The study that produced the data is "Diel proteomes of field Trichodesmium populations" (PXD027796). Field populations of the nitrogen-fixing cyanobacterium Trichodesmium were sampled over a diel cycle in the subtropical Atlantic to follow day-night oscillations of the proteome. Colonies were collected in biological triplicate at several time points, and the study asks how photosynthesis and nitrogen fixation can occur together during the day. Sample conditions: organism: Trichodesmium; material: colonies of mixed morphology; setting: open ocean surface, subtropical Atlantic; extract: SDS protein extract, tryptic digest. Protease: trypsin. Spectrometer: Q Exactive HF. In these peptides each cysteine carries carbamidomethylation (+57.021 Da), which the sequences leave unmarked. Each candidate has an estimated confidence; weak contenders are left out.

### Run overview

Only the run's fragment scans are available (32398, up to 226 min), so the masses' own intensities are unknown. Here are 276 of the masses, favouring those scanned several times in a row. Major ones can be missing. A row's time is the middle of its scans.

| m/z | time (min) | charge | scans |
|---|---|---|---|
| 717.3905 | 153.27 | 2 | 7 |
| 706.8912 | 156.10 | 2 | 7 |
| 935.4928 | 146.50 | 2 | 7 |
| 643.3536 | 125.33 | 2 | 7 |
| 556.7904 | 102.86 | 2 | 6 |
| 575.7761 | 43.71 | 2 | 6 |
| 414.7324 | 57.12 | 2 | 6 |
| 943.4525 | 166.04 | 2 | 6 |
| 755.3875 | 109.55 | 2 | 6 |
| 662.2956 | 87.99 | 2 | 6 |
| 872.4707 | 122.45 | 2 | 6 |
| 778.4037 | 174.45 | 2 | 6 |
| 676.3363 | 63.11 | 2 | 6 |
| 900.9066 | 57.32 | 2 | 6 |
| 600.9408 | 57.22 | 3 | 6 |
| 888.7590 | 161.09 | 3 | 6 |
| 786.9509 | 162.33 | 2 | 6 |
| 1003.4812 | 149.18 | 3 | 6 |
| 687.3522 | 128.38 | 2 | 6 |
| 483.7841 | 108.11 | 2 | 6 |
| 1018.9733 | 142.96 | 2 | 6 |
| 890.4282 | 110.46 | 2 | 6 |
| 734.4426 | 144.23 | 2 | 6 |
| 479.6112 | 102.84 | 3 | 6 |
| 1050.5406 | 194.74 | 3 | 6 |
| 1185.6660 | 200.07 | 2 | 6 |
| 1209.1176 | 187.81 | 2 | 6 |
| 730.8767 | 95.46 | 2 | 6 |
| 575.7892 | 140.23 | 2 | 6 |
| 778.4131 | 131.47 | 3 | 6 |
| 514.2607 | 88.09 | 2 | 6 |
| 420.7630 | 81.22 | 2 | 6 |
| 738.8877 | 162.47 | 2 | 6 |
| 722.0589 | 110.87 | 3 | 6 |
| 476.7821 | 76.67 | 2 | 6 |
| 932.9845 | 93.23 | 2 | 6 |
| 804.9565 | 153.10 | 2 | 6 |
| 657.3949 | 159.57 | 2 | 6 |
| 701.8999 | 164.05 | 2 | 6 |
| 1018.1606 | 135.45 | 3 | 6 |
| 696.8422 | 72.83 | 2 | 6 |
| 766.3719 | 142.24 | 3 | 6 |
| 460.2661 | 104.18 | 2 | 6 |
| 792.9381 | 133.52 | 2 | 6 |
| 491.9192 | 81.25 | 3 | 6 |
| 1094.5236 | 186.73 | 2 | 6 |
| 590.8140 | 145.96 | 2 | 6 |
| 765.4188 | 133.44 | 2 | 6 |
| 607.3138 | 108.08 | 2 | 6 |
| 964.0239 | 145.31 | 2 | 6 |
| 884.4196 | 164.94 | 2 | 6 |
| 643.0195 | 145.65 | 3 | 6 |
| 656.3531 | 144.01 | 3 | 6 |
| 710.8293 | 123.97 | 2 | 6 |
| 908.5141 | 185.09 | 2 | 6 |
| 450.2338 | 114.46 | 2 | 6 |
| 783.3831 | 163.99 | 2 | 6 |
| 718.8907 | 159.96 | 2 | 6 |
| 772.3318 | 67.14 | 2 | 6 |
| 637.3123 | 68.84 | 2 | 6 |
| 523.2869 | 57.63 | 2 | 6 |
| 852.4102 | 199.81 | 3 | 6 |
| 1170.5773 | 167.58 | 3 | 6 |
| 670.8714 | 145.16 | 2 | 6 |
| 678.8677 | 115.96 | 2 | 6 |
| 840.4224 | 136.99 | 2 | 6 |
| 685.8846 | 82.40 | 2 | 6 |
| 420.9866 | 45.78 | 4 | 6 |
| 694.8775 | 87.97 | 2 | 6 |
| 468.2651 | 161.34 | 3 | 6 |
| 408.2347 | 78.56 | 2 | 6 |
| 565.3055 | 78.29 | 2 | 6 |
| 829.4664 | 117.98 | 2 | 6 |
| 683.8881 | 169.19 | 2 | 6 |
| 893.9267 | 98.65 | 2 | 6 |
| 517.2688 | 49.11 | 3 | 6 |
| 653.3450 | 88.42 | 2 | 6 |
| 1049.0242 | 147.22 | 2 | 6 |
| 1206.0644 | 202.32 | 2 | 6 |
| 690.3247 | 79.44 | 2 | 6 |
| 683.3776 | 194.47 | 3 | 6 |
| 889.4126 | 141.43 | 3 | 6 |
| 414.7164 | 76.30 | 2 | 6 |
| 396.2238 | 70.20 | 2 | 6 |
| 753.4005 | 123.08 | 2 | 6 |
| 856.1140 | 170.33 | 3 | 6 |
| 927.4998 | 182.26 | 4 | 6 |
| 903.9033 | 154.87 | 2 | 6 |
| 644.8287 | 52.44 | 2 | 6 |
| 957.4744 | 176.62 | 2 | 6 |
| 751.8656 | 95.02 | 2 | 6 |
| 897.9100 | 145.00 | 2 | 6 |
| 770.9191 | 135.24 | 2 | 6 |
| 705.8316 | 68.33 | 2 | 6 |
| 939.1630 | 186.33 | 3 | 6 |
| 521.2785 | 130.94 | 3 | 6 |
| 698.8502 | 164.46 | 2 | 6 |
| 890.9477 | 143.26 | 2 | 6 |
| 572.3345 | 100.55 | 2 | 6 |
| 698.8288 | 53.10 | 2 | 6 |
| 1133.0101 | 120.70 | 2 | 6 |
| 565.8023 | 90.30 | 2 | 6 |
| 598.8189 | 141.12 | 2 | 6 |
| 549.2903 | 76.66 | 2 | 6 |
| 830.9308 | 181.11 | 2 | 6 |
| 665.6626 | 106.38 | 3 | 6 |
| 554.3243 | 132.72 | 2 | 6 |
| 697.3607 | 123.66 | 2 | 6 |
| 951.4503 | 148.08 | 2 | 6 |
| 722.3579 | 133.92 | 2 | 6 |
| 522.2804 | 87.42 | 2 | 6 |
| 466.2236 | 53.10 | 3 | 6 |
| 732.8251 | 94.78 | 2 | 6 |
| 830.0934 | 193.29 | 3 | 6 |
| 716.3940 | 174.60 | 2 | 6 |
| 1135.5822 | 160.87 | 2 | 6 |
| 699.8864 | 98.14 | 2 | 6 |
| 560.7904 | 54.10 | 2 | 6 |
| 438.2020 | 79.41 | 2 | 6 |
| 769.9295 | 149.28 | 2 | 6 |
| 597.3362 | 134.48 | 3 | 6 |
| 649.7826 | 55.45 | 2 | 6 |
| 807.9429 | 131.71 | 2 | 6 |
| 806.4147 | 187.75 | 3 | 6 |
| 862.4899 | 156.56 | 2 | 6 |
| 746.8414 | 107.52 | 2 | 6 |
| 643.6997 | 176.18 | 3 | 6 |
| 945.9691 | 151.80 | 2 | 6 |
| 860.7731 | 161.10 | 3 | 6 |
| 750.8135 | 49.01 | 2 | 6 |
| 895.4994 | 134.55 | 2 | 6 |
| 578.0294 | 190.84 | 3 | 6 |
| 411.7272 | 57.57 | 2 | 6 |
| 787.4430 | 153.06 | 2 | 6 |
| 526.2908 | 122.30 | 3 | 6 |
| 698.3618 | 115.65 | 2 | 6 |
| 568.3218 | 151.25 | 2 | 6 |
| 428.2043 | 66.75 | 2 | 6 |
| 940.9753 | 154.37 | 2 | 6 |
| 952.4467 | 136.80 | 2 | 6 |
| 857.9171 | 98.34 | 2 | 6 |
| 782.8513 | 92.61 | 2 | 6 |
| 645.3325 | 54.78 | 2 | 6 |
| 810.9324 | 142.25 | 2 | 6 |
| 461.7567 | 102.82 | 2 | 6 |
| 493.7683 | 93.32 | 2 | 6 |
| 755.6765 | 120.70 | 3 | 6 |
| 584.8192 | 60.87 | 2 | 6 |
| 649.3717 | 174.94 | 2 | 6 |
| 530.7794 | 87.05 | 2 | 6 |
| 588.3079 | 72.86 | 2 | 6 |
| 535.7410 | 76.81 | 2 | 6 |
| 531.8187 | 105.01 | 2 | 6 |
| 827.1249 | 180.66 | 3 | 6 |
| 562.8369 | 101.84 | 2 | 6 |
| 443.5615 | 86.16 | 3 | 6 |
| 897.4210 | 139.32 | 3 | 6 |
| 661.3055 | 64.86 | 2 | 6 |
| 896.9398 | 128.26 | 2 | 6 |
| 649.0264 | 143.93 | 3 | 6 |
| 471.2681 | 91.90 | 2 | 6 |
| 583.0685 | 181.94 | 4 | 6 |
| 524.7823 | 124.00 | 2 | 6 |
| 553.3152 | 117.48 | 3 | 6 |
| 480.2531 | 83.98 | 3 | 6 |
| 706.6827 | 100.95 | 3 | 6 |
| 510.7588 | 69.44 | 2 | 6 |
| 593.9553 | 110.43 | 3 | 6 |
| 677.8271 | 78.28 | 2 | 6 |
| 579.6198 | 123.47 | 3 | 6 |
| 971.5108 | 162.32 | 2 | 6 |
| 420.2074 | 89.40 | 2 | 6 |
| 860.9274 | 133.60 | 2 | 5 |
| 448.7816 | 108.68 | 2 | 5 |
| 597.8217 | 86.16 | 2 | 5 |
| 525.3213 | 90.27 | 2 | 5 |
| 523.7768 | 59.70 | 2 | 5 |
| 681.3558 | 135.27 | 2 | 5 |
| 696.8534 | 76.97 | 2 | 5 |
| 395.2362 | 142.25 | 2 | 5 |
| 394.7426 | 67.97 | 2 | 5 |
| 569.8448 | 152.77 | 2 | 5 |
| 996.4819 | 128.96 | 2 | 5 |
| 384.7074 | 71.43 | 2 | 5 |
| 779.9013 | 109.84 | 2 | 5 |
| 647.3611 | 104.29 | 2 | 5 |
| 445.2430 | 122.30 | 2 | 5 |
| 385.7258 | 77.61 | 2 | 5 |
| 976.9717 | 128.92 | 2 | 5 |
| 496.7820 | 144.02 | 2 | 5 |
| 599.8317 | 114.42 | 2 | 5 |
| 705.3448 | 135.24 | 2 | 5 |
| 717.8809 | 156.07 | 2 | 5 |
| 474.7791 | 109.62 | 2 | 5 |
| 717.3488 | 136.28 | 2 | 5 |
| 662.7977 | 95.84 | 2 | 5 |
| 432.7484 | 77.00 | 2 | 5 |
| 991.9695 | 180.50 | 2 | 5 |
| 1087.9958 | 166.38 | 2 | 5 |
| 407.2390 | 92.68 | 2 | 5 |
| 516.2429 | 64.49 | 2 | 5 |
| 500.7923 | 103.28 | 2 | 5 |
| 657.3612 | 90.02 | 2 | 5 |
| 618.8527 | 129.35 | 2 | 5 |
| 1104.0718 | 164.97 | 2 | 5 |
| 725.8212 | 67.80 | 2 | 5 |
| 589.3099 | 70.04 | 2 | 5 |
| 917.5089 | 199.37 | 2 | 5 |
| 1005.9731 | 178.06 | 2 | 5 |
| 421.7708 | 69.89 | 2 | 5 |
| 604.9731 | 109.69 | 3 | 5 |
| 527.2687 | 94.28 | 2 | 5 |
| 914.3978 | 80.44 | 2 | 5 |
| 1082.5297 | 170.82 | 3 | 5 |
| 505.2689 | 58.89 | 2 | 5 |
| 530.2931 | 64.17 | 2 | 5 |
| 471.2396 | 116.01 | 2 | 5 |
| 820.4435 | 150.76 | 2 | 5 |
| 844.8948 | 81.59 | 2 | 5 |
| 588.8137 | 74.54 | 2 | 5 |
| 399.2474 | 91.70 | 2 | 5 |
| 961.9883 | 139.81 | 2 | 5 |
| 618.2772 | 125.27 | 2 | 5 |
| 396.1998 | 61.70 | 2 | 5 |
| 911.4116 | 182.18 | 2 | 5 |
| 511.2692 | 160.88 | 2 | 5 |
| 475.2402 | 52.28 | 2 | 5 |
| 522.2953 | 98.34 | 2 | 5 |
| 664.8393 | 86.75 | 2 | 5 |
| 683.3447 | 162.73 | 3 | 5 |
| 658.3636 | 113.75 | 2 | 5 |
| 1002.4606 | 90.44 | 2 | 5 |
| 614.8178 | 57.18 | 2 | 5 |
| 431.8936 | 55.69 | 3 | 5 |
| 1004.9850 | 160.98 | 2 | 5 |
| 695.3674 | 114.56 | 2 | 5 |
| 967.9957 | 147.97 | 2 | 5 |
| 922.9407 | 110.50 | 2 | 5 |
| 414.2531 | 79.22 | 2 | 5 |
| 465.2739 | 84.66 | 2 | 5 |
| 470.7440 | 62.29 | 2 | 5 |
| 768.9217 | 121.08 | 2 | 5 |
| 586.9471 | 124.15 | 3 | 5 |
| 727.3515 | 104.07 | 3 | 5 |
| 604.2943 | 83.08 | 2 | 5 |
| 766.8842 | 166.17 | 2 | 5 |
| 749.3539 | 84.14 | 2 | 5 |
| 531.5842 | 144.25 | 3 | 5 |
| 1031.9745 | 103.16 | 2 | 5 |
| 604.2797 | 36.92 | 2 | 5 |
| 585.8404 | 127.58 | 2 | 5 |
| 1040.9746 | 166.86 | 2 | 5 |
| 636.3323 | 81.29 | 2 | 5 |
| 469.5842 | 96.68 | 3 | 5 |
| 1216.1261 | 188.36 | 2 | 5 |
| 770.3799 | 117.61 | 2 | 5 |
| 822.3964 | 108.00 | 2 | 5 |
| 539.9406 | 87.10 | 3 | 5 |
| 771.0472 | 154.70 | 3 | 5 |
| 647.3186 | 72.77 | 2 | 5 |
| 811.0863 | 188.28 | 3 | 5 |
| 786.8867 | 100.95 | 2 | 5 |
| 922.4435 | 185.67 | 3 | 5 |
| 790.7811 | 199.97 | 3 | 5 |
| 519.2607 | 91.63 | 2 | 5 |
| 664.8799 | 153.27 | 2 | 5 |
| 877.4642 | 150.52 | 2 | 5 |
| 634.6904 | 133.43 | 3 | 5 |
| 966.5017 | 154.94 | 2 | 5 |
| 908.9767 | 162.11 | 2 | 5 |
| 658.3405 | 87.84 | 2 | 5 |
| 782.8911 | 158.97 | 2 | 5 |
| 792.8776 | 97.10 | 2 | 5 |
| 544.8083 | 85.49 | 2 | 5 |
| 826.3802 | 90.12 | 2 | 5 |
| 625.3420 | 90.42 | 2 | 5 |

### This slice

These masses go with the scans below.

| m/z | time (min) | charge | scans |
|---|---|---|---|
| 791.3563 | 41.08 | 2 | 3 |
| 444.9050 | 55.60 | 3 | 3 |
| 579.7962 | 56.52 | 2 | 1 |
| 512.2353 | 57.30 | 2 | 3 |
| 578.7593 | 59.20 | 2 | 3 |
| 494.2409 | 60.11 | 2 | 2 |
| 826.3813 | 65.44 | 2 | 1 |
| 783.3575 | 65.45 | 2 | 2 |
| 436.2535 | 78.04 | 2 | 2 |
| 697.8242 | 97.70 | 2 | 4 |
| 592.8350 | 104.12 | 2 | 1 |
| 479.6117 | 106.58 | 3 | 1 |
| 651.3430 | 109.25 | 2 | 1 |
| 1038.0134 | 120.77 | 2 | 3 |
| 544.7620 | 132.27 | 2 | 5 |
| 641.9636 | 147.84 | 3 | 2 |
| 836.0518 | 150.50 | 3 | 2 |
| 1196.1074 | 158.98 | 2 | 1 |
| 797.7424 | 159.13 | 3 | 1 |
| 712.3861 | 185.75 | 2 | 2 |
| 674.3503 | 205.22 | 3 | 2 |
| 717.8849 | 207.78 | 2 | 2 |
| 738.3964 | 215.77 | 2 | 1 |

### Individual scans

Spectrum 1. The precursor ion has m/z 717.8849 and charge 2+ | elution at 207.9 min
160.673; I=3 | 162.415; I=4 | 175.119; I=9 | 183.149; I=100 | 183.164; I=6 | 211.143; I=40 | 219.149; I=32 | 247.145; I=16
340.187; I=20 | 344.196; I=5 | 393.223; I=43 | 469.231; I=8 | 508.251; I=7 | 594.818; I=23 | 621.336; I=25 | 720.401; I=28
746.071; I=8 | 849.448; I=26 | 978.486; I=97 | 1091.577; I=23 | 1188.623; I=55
Assigned peaks: 175.119 y1; 183.149 internal-PI-CO; 211.143 internal-PI; 219.149 a2; 247.145 b2; 340.187 internal-PIE; 344.196 b3; 393.223 y3; 469.231 internal-PIEE; 508.251 y4; 594.818 y10(2+); 621.336 y5; 720.401 y6; 849.448 y7; 978.486 y8; 1091.577 y9; 1188.623 y10
Peptide: VFPIEEVIS(fo)AFR
Chance of being right: 85%

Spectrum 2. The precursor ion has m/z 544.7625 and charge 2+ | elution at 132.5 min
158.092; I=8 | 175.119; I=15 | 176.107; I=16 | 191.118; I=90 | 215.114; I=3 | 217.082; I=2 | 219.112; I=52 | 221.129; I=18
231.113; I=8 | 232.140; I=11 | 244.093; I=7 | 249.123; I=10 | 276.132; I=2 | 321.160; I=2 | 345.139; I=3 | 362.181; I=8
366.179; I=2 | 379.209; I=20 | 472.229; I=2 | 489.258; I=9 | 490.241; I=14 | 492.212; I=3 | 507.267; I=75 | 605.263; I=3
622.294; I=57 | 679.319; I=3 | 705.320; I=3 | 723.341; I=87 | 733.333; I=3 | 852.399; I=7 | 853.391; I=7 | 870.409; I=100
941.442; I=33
Assigned peaks: none made
Peptide: no confident match

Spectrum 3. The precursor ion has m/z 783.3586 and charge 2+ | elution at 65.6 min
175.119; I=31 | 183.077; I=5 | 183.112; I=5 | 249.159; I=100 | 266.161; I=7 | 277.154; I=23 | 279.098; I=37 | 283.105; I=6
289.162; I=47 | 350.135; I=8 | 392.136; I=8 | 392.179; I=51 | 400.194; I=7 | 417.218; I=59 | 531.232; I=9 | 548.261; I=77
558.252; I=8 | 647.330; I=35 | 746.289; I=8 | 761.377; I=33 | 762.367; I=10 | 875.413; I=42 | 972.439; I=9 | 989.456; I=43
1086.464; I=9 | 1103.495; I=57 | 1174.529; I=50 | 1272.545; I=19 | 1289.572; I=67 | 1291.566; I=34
Assigned peaks: 175.119 y1; 249.159 a2; 277.154 b2; 279.098 internal-YD; 289.162 y2; 350.135 internal-YDA; 392.179 b3; 400.194 y3-NH3; 417.218 y3; 531.232 y4-NH3; 548.261 y4; 647.330 y5; 761.377 y6; 875.413 y7; 972.439 y8-NH3; 989.456 y8; 1086.464 y9-NH3; 1103.495 y9; 1174.529 y10; 1272.545 y11-NH3; 1289.572 y11
Peptide: IYDANNNNVMQNR
Chance of being right: 99%

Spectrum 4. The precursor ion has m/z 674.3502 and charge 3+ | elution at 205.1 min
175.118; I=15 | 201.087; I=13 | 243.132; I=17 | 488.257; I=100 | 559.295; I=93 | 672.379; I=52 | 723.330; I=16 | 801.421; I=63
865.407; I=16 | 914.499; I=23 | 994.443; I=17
Assigned peaks: 175.118 y1; 201.087 internal-AE; 243.132 internal-EI; 488.257 y5; 559.295 y6; 672.379 y7; 723.330 b6; 801.421 y8; 865.407 b8; 914.499 y9; 994.443 b9
Peptide: AVM(ox)EYLAAEILELAGNAAR
Chance of being right: 99%

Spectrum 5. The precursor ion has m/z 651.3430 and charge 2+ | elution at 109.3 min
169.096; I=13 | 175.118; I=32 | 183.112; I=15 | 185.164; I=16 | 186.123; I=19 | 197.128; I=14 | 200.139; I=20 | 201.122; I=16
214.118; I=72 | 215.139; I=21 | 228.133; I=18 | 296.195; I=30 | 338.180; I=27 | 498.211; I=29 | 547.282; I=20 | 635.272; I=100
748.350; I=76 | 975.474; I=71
Assigned peaks: 175.118 y1; 186.123 a2; 200.139 internal-NL-CO; 214.118 b2; 228.133 internal-NL; 338.180 y2; 498.211 y3; 635.272 y4; 748.350 y5; 975.474 y7
Peptide: VNLNLIHCYR
Chance of being right: 99%

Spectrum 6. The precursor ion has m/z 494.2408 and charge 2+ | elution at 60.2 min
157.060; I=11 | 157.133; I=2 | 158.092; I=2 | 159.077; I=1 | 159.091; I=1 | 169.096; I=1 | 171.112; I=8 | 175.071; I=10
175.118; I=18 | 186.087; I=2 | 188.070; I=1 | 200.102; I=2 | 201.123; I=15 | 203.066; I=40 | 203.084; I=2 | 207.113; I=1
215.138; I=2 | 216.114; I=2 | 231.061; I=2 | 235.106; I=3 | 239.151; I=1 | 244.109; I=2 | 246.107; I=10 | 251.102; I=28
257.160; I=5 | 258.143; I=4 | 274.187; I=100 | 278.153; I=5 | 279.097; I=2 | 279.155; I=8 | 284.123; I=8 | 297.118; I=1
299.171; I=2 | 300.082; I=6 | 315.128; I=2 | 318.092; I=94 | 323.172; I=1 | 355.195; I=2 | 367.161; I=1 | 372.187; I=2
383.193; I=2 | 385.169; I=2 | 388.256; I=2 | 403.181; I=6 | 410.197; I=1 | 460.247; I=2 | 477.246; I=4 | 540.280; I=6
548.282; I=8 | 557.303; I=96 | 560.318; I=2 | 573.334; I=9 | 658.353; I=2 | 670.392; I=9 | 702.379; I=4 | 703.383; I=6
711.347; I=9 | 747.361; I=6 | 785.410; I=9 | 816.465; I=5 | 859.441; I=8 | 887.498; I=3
Assigned peaks: 158.092 y1-NH3; 169.096 internal-PA; 175.071 a2; 175.118 y1; 203.066 b2; 231.061 internal-DD; 257.160 y2-NH3; 274.187 y2; 279.155 y5(2+); 284.123 internal-PAD; 300.082 b3-H2O; 318.092 b3; 372.187 y3-NH3; 383.193 internal-PADV; 460.247 y4; 540.280 y5-NH3; 557.303 y5; 670.392 y6; 785.410 y7
Peptide: SDDIPADVR
Chance of being right: 99%

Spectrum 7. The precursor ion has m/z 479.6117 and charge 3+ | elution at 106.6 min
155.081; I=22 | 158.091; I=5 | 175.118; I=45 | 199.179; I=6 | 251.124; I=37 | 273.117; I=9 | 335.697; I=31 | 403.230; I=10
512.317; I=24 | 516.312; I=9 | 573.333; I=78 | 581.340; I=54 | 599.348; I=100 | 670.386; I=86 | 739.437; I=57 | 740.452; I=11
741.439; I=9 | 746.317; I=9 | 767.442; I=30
Assigned peaks: 155.081 internal-PG; 158.091 y1-NH3; 175.118 y1; 273.117 y2-NH3; 335.697 y6(2+); 403.230 y3; 512.317 b4; 516.312 y4; 573.333 y5; 581.340 b5-H2O; 599.348 b5; 670.386 y6; 767.442 b7
Peptide: RLLESPAPGIIDR
Chance of being right: 99%

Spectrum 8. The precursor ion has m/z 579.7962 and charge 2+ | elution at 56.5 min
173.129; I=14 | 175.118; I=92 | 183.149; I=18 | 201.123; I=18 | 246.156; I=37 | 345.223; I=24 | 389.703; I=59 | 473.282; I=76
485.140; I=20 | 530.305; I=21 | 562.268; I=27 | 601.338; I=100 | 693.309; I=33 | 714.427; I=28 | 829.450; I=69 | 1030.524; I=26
Assigned peaks: 175.118 y1; 246.156 y2; 345.223 y3; 473.282 y4; 601.338 y5; 714.427 y6; 829.450 y7; 1030.524 y9
Peptide: GASNDLQQVAR
Chance of being right: 99%

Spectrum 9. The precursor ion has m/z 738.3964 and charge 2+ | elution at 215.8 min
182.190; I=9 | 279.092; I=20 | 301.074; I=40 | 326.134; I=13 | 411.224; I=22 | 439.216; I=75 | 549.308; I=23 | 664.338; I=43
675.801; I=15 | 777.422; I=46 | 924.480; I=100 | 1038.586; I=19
Assigned peaks: 326.134 b3; 411.224 a4; 439.216 b4; 549.308 y4; 664.338 y5; 777.422 y6; 924.480 y7
Peptide: (pyro)-QDVLLFIDNIFR
Chance of being right: 99%

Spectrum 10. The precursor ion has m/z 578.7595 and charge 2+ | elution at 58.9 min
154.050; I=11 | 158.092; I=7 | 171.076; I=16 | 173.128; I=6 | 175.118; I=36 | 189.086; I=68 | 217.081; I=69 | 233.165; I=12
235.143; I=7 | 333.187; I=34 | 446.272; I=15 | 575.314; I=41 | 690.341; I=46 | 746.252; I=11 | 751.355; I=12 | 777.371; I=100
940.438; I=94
Assigned peaks: 158.092 y1-NH3; 175.118 y1; 189.086 a2; 217.081 b2; 333.187 y3; 446.272 y4; 575.314 y5; 690.341 y6; 777.371 y7; 940.438 y8
Peptide: SEYSDEIASR
Chance of being right: 99%

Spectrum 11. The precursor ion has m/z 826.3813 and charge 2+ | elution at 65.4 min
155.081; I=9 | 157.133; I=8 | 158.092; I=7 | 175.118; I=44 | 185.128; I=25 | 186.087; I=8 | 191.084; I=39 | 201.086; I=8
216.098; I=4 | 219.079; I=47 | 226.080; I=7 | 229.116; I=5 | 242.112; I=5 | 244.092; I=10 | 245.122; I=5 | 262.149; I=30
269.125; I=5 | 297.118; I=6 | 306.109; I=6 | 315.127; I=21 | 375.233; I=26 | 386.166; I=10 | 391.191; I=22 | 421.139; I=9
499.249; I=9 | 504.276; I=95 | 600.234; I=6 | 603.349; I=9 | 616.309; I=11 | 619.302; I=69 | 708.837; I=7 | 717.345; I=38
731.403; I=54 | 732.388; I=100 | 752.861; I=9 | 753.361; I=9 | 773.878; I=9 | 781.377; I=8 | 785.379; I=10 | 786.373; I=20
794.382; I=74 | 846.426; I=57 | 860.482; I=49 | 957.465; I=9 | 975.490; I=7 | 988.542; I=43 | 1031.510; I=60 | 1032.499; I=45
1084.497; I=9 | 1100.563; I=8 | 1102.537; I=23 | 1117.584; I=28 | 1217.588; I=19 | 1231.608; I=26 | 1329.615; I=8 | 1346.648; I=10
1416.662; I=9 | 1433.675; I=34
Assigned peaks: 155.081 b2-CH4SO; 158.092 y1-NH3; 175.118 y1; 191.084 a2; 216.098 internal-NE-CO; 219.079 b2; 226.080 internal-NE-H2O; 229.116 internal-LD; 242.112 b3-CH4SO; 244.092 internal-NE; 245.122 y2-NH3; 262.149 y2; 306.109 b3; 375.233 y3; 421.139 b4; 504.276 y4; 616.309 y10(2+); 619.302 y5; 708.837 y12-NH3(2+); 717.345 y12(2+); 732.388 y6; 752.861 y13(2+); 753.361 y13(2+)+i; 794.382 parent-CH4SO(2+); 860.482 y7; 988.542 y8; 1100.563 y9-NH3; 1117.584 y9; 1231.608 y10; 1329.615 y11-NH3; 1346.648 y11; 1416.662 y12-NH3; 1433.675 y12
Peptide: M(ox)ASDNEQKLDELSR
Chance of being right: 99%

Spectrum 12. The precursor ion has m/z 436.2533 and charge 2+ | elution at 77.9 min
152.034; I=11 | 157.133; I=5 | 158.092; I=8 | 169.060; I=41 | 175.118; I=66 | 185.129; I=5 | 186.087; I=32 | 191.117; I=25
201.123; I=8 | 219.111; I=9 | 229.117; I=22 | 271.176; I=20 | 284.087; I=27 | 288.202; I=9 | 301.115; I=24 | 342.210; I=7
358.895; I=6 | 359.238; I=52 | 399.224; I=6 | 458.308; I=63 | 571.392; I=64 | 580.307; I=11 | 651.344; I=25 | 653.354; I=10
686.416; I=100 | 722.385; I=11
Assigned peaks: 157.133 internal-AI-CO; 158.092 a2; 169.060 b2-NH3; 175.118 y1; 185.129 internal-AI; 186.087 b2; 201.123 internal-DL-CO; 229.117 internal-DL; 271.176 y2-NH3; 284.087 b3-NH3; 288.202 y2; 301.115 b3; 342.210 y3-NH3; 359.238 y3; 399.224 y7-NH3(2+); 458.308 y4; 571.392 y5; 686.416 y6
Peptide: GQDLVAIR
Chance of being right: 95%

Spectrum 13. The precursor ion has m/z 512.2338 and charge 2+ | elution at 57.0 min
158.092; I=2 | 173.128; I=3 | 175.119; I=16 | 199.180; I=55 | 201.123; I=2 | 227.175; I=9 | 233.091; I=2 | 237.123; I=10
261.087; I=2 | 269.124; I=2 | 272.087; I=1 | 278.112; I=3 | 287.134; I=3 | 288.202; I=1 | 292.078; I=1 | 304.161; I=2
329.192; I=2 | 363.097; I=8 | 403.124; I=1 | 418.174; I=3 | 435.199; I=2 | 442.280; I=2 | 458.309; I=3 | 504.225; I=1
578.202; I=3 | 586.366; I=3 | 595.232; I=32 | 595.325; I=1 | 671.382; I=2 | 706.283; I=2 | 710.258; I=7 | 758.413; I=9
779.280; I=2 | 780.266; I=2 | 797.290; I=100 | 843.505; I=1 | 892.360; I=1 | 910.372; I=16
Assigned peaks: 158.092 y1-NH3; 173.128 internal-IS-CO; 175.119 y1; 199.180 a2; 201.123 internal-IS; 227.175 b2; 287.134 y2-NH3; 292.078 internal-CM; 304.161 y2; 363.097 internal-SDC; 418.174 y3-NH3; 435.199 y3; 578.202 y4-NH3; 595.232 y4; 710.258 y5; 779.280 y6-H2O; 780.266 y6-NH3; 797.290 y6; 892.360 y7-H2O; 910.372 y7
Peptide: IISDCMER
Chance of being right: 99%

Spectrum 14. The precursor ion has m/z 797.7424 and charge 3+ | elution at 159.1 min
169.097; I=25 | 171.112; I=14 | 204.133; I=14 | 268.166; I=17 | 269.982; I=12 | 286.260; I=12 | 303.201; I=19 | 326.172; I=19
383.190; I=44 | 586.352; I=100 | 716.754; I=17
Assigned peaks: 169.097 internal-PA; 171.112 b2; 204.133 y2; 268.166 internal-PAV; 303.201 y3; 326.172 internal-DPL; 383.190 internal-PAVD; 586.352 y6
Peptide: GIYPAVDPLDSTSTM(ox)LQPSVVGK
Chance of being right: 60%

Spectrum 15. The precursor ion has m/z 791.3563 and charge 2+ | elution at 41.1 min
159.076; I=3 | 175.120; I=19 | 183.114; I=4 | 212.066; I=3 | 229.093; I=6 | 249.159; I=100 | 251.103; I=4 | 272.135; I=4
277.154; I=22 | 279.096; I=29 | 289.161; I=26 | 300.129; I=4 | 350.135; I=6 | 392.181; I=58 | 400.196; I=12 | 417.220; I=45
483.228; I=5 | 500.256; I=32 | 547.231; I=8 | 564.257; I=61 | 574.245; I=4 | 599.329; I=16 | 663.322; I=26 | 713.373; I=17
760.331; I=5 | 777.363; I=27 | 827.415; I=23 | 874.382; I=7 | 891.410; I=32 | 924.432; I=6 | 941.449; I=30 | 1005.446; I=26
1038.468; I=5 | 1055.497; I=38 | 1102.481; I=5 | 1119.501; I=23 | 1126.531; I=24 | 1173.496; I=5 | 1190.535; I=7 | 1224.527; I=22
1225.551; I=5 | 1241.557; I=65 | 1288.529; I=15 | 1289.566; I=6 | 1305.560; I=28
Relative to scan 3, this peptide measures about 16.00 Da heavier. The peaks in common include that scan's b2, b3, y1, y2 and y3. Moved by the same mass: that scan's y4 to 564.257, y5 to 663.322, y6 to 777.363, y7 to 891.410, y8 to 1005.446.
Assigned peaks: 175.120 y1; 229.093 internal-NN; 249.159 a2; 251.103 internal-YD-CO; 272.135 y2-NH3; 277.154 b2; 279.096 internal-YD; 289.161 y2; 300.129 internal-ANN; 350.135 internal-YDA; 392.181 b3; 400.196 y3-NH3; 417.220 y3; 500.256 y4-CH4SO; 547.231 y4-NH3; 564.257 y4; 599.329 y5-CH4SO; 663.322 y5; 713.373 y6-CH4SO; 760.331 y6-NH3; 777.363 y6; 827.415 y7-CH4SO; 874.382 y7-NH3; 891.410 y7; 941.449 y8-CH4SO; 1005.446 y8; 1055.497 y9-CH4SO; 1102.481 y9-NH3; 1119.501 y9; 1126.531 y10-CH4SO; 1173.496 y10-NH3; 1190.535 y10; 1241.557 y11-CH4SO; 1288.529 y11-NH3; 1305.560 y11
Peptide: IYDANNNNVM(ox)QNR
Chance of being right: 99%

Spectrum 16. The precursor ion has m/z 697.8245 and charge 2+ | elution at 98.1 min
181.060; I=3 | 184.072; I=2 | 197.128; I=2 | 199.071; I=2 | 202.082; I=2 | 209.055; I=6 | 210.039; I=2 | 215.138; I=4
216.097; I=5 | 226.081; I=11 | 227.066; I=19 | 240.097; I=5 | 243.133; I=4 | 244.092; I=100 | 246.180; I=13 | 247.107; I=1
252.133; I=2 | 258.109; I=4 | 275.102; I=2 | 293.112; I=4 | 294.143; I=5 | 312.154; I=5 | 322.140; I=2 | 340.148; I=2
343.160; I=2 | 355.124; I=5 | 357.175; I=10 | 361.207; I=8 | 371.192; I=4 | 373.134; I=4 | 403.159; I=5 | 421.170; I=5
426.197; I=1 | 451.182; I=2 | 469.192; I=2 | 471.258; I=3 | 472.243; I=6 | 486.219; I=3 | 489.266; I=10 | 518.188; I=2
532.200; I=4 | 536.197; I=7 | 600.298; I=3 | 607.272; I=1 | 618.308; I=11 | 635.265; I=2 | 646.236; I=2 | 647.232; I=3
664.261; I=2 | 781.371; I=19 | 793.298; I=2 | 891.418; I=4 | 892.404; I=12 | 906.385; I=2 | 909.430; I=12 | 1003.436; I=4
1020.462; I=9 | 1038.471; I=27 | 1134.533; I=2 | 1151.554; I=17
Assigned peaks: 215.138 internal-IE-CO; 216.097 a2; 226.081 b2-H2O; 227.066 b2-NH3; 240.097 internal-EQ-H2O; 243.133 internal-IE; 244.092 b2; 246.180 y2; 258.109 internal-EQ; 275.102 internal-YE-H2O; 293.112 internal-YE; 340.148 b3-NH3; 343.160 internal-QDV; 355.124 internal-EQD-H2O; 357.175 b3; 361.207 y3; 371.192 internal-QIE; 373.134 internal-EQD; 403.159 internal-EQY-H2O; 421.170 internal-EQY; 469.192 b4-NH3; 471.258 y4-H2O; 472.243 y4-NH3; 486.219 b4; 489.266 y4; 536.197 internal-YEQD; 600.298 y5-H2O; 618.308 y5; 781.371 y6; 891.418 y7-H2O; 892.404 y7-NH3; 906.385 b7; 909.430 y7; 1020.462 y8-H2O; 1038.471 y8; 1134.533 y9-NH3; 1151.554 y9
Peptide: DQIEQYEQDVK
Chance of being right: 99%

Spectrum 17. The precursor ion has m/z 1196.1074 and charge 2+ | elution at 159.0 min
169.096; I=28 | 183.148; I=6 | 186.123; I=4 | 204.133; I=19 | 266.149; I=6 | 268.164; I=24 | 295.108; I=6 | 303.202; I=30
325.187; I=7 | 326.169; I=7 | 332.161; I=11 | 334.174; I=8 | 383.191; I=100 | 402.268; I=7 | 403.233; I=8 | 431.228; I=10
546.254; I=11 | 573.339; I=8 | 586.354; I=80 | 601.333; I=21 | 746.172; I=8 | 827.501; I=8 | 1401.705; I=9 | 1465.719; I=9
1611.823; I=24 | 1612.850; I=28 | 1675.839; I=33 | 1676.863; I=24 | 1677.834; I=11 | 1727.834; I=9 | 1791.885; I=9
Assigned peaks: 169.096 internal-PA; 186.123 y2-H2O; 204.133 y2; 268.164 internal-PAV; 303.202 y3; 326.169 internal-DPL; 332.161 internal-YPA; 334.174 b3; 383.191 internal-PAVD; 402.268 y4; 403.233 a4; 431.228 b4; 573.339 a6; 586.354 y6; 601.333 b6; 827.501 y8; 1465.719 y14; 1675.839 y16
Peptide: GIYPAVDPLDSTSTM(ox)LQPSVVGK
Chance of being right: 99%

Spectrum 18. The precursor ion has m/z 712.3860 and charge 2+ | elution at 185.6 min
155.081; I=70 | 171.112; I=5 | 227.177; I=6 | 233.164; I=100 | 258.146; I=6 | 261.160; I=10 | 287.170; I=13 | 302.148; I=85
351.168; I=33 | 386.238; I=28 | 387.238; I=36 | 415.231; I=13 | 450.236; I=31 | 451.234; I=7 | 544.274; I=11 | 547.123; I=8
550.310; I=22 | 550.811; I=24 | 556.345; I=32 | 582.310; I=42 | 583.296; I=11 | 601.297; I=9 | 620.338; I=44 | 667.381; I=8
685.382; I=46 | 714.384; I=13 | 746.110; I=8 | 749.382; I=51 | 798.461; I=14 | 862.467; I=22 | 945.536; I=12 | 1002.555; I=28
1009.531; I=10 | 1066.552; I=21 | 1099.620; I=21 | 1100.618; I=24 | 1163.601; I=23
Assigned peaks: 155.081 internal-PG; 171.112 internal-GI; 233.164 a2; 261.160 b2; 287.170 y3-CH4SO; 302.148 internal-PGF; 351.168 y3; 386.238 y4-CH4SO; 387.238 a4; 415.231 b4; 450.236 y4; 544.274 internal-PGFIE; 550.310 y11-CH4SO(2+); 550.811 y11-CH4SO(2+)+i; 556.345 y6-CH4SO; 582.310 y11(2+); 601.297 internal-PGFIEG; 620.338 y6; 685.382 y7-CH4SO; 749.382 y7; 862.467 y8; 945.536 y9-CH4SO; 1002.555 y10-CH4SO; 1009.531 y9; 1066.552 y10; 1163.601 y11
Peptide: FIPGFIEGIVGM(ox)K
Chance of being right: 99%

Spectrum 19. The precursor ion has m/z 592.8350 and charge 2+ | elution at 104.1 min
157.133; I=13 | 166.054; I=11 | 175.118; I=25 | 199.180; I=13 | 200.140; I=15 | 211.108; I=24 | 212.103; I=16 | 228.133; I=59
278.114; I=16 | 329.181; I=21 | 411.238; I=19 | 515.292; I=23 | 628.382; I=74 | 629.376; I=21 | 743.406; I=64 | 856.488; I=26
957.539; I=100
Assigned peaks: 175.118 y1; 200.140 a2; 211.108 b2-NH3; 228.133 b2; 329.181 b3; 411.238 y4-NH3; 515.292 y5; 628.382 y6; 743.406 y7; 856.488 y8; 957.539 y9
Peptide: VQTLDISPVGR
Chance of being right: 99%

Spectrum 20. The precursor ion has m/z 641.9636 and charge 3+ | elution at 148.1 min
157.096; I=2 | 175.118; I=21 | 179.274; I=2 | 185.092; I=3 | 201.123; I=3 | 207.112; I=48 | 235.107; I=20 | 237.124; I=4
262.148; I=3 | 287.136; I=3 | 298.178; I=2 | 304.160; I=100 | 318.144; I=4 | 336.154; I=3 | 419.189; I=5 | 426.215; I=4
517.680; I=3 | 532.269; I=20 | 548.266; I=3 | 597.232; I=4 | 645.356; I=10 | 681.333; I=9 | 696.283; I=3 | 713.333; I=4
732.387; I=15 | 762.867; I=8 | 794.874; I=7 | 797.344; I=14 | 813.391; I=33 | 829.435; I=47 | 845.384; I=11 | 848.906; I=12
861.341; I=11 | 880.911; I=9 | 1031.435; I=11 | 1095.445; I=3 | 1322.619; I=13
Assigned peaks: 157.096 internal-PS-CO; 175.118 y1; 185.092 internal-PS; 201.123 internal-SI; 207.112 a2; 235.107 b2; 287.136 y2-NH3; 298.178 internal-PSI; 304.160 y2; 318.144 b3-H2O; 336.154 b3; 419.189 y3; 532.269 y4; 645.356 y5; 681.333 y13-CH4SO(2+); 713.333 y13(2+); 732.387 y6; 762.867 y14-CH4SO(2+); 794.874 y14(2+); 813.391 y15-CH4SO(2+); 829.435 y7; 845.384 y15(2+); 848.906 y16-CH4SO(2+); 880.911 y16(2+); 1031.435 b10-CH4SO; 1095.445 b10
Peptide: YATYAM(ox)LAGDPSILDER and a sodium ion in place of a proton (+21.982 Da), position not fixed by the fragments
Chance of being right: 90%

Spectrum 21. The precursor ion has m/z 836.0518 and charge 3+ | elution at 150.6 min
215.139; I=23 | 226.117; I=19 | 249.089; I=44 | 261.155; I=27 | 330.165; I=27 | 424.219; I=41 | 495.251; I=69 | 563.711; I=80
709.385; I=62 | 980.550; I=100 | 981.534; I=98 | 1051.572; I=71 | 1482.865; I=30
Assigned peaks: 215.139 internal-TL; 249.089 b2; 261.155 y2; 330.165 internal-SEL; 424.219 y3; 495.251 y4; 709.385 y6; 1051.572 y10
Peptide: M(ox)TAM(ox)SNASDNASELAGTLTLAYNK
Chance of being right: 90%

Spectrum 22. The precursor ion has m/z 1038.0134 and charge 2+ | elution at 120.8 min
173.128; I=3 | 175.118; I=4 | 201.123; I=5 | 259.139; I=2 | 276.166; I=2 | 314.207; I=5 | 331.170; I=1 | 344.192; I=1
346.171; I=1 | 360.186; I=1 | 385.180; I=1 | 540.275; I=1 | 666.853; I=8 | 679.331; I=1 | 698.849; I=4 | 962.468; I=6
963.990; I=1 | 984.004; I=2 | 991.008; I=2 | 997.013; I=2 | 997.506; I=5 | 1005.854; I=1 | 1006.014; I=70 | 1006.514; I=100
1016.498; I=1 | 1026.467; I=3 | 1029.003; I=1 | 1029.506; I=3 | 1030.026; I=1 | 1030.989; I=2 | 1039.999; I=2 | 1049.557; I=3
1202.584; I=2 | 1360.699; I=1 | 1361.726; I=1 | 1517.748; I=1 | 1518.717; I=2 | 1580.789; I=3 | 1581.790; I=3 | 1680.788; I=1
Assigned peaks: none made
Peptide: unassigned

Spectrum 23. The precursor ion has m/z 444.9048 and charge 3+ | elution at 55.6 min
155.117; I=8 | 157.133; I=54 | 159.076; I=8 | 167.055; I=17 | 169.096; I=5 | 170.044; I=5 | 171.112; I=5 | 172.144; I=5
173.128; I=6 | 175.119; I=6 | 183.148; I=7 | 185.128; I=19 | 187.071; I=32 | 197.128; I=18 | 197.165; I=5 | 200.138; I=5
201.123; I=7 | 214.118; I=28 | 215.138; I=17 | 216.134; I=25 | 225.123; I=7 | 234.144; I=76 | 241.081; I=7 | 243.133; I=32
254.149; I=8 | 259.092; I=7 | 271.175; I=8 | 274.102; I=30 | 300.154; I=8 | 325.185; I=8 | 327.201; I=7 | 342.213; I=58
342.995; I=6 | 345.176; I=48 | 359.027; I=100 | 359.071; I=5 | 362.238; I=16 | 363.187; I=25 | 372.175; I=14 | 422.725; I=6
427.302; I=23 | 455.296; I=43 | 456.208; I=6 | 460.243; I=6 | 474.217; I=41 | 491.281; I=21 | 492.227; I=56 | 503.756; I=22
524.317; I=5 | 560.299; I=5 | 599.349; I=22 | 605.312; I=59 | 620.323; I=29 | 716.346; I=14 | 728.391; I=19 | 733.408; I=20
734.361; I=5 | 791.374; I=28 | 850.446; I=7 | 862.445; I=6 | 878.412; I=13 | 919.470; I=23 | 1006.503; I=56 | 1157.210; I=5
Assigned peaks: none made
Peptide: no peptide assigned

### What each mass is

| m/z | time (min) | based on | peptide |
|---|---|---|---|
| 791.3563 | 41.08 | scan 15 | IYDANNNNVM(ox)QNR |
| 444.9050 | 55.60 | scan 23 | unknown |
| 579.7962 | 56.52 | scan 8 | GASNDLQQVAR |
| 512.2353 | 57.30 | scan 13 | IISDCMER |
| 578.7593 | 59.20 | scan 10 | SEYSDEIASR |
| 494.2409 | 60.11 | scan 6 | SDDIPADVR |
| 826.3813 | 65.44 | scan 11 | M(ox)ASDNEQKLDELSR |
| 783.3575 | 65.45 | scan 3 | IYDANNNNVMQNR |
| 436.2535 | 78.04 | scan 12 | GQDLVAIR |
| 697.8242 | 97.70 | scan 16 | DQIEQYEQDVK |
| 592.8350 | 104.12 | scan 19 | VQTLDISPVGR |
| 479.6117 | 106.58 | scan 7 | RLLESPAPGIIDR |
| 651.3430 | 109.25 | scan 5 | VNLNLIHCYR |
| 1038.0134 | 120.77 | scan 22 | unknown |
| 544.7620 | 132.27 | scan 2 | unknown |
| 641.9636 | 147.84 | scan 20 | YATYAM(ox)LAGDPSILDER with a sodium ion in place of a proton (+21.982 Da); the site is not settled |
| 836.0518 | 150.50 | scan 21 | M(ox)TAM(ox)SNASDNASELAGTLTLAYNK |
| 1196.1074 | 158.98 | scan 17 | GIYPAVDPLDSTSTM(ox)LQPSVVGK |
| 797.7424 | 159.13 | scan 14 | GIYPAVDPLDSTSTM(ox)LQPSVVGK (uncertain) |
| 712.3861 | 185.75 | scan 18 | FIPGFIEGIVGM(ox)K |
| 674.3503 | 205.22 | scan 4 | AVM(ox)EYLAAEILELAGNAAR |
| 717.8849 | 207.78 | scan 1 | VFPIEEVIS(fo)AFR |
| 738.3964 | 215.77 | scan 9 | (pyro)-QDVLLFIDNIFR |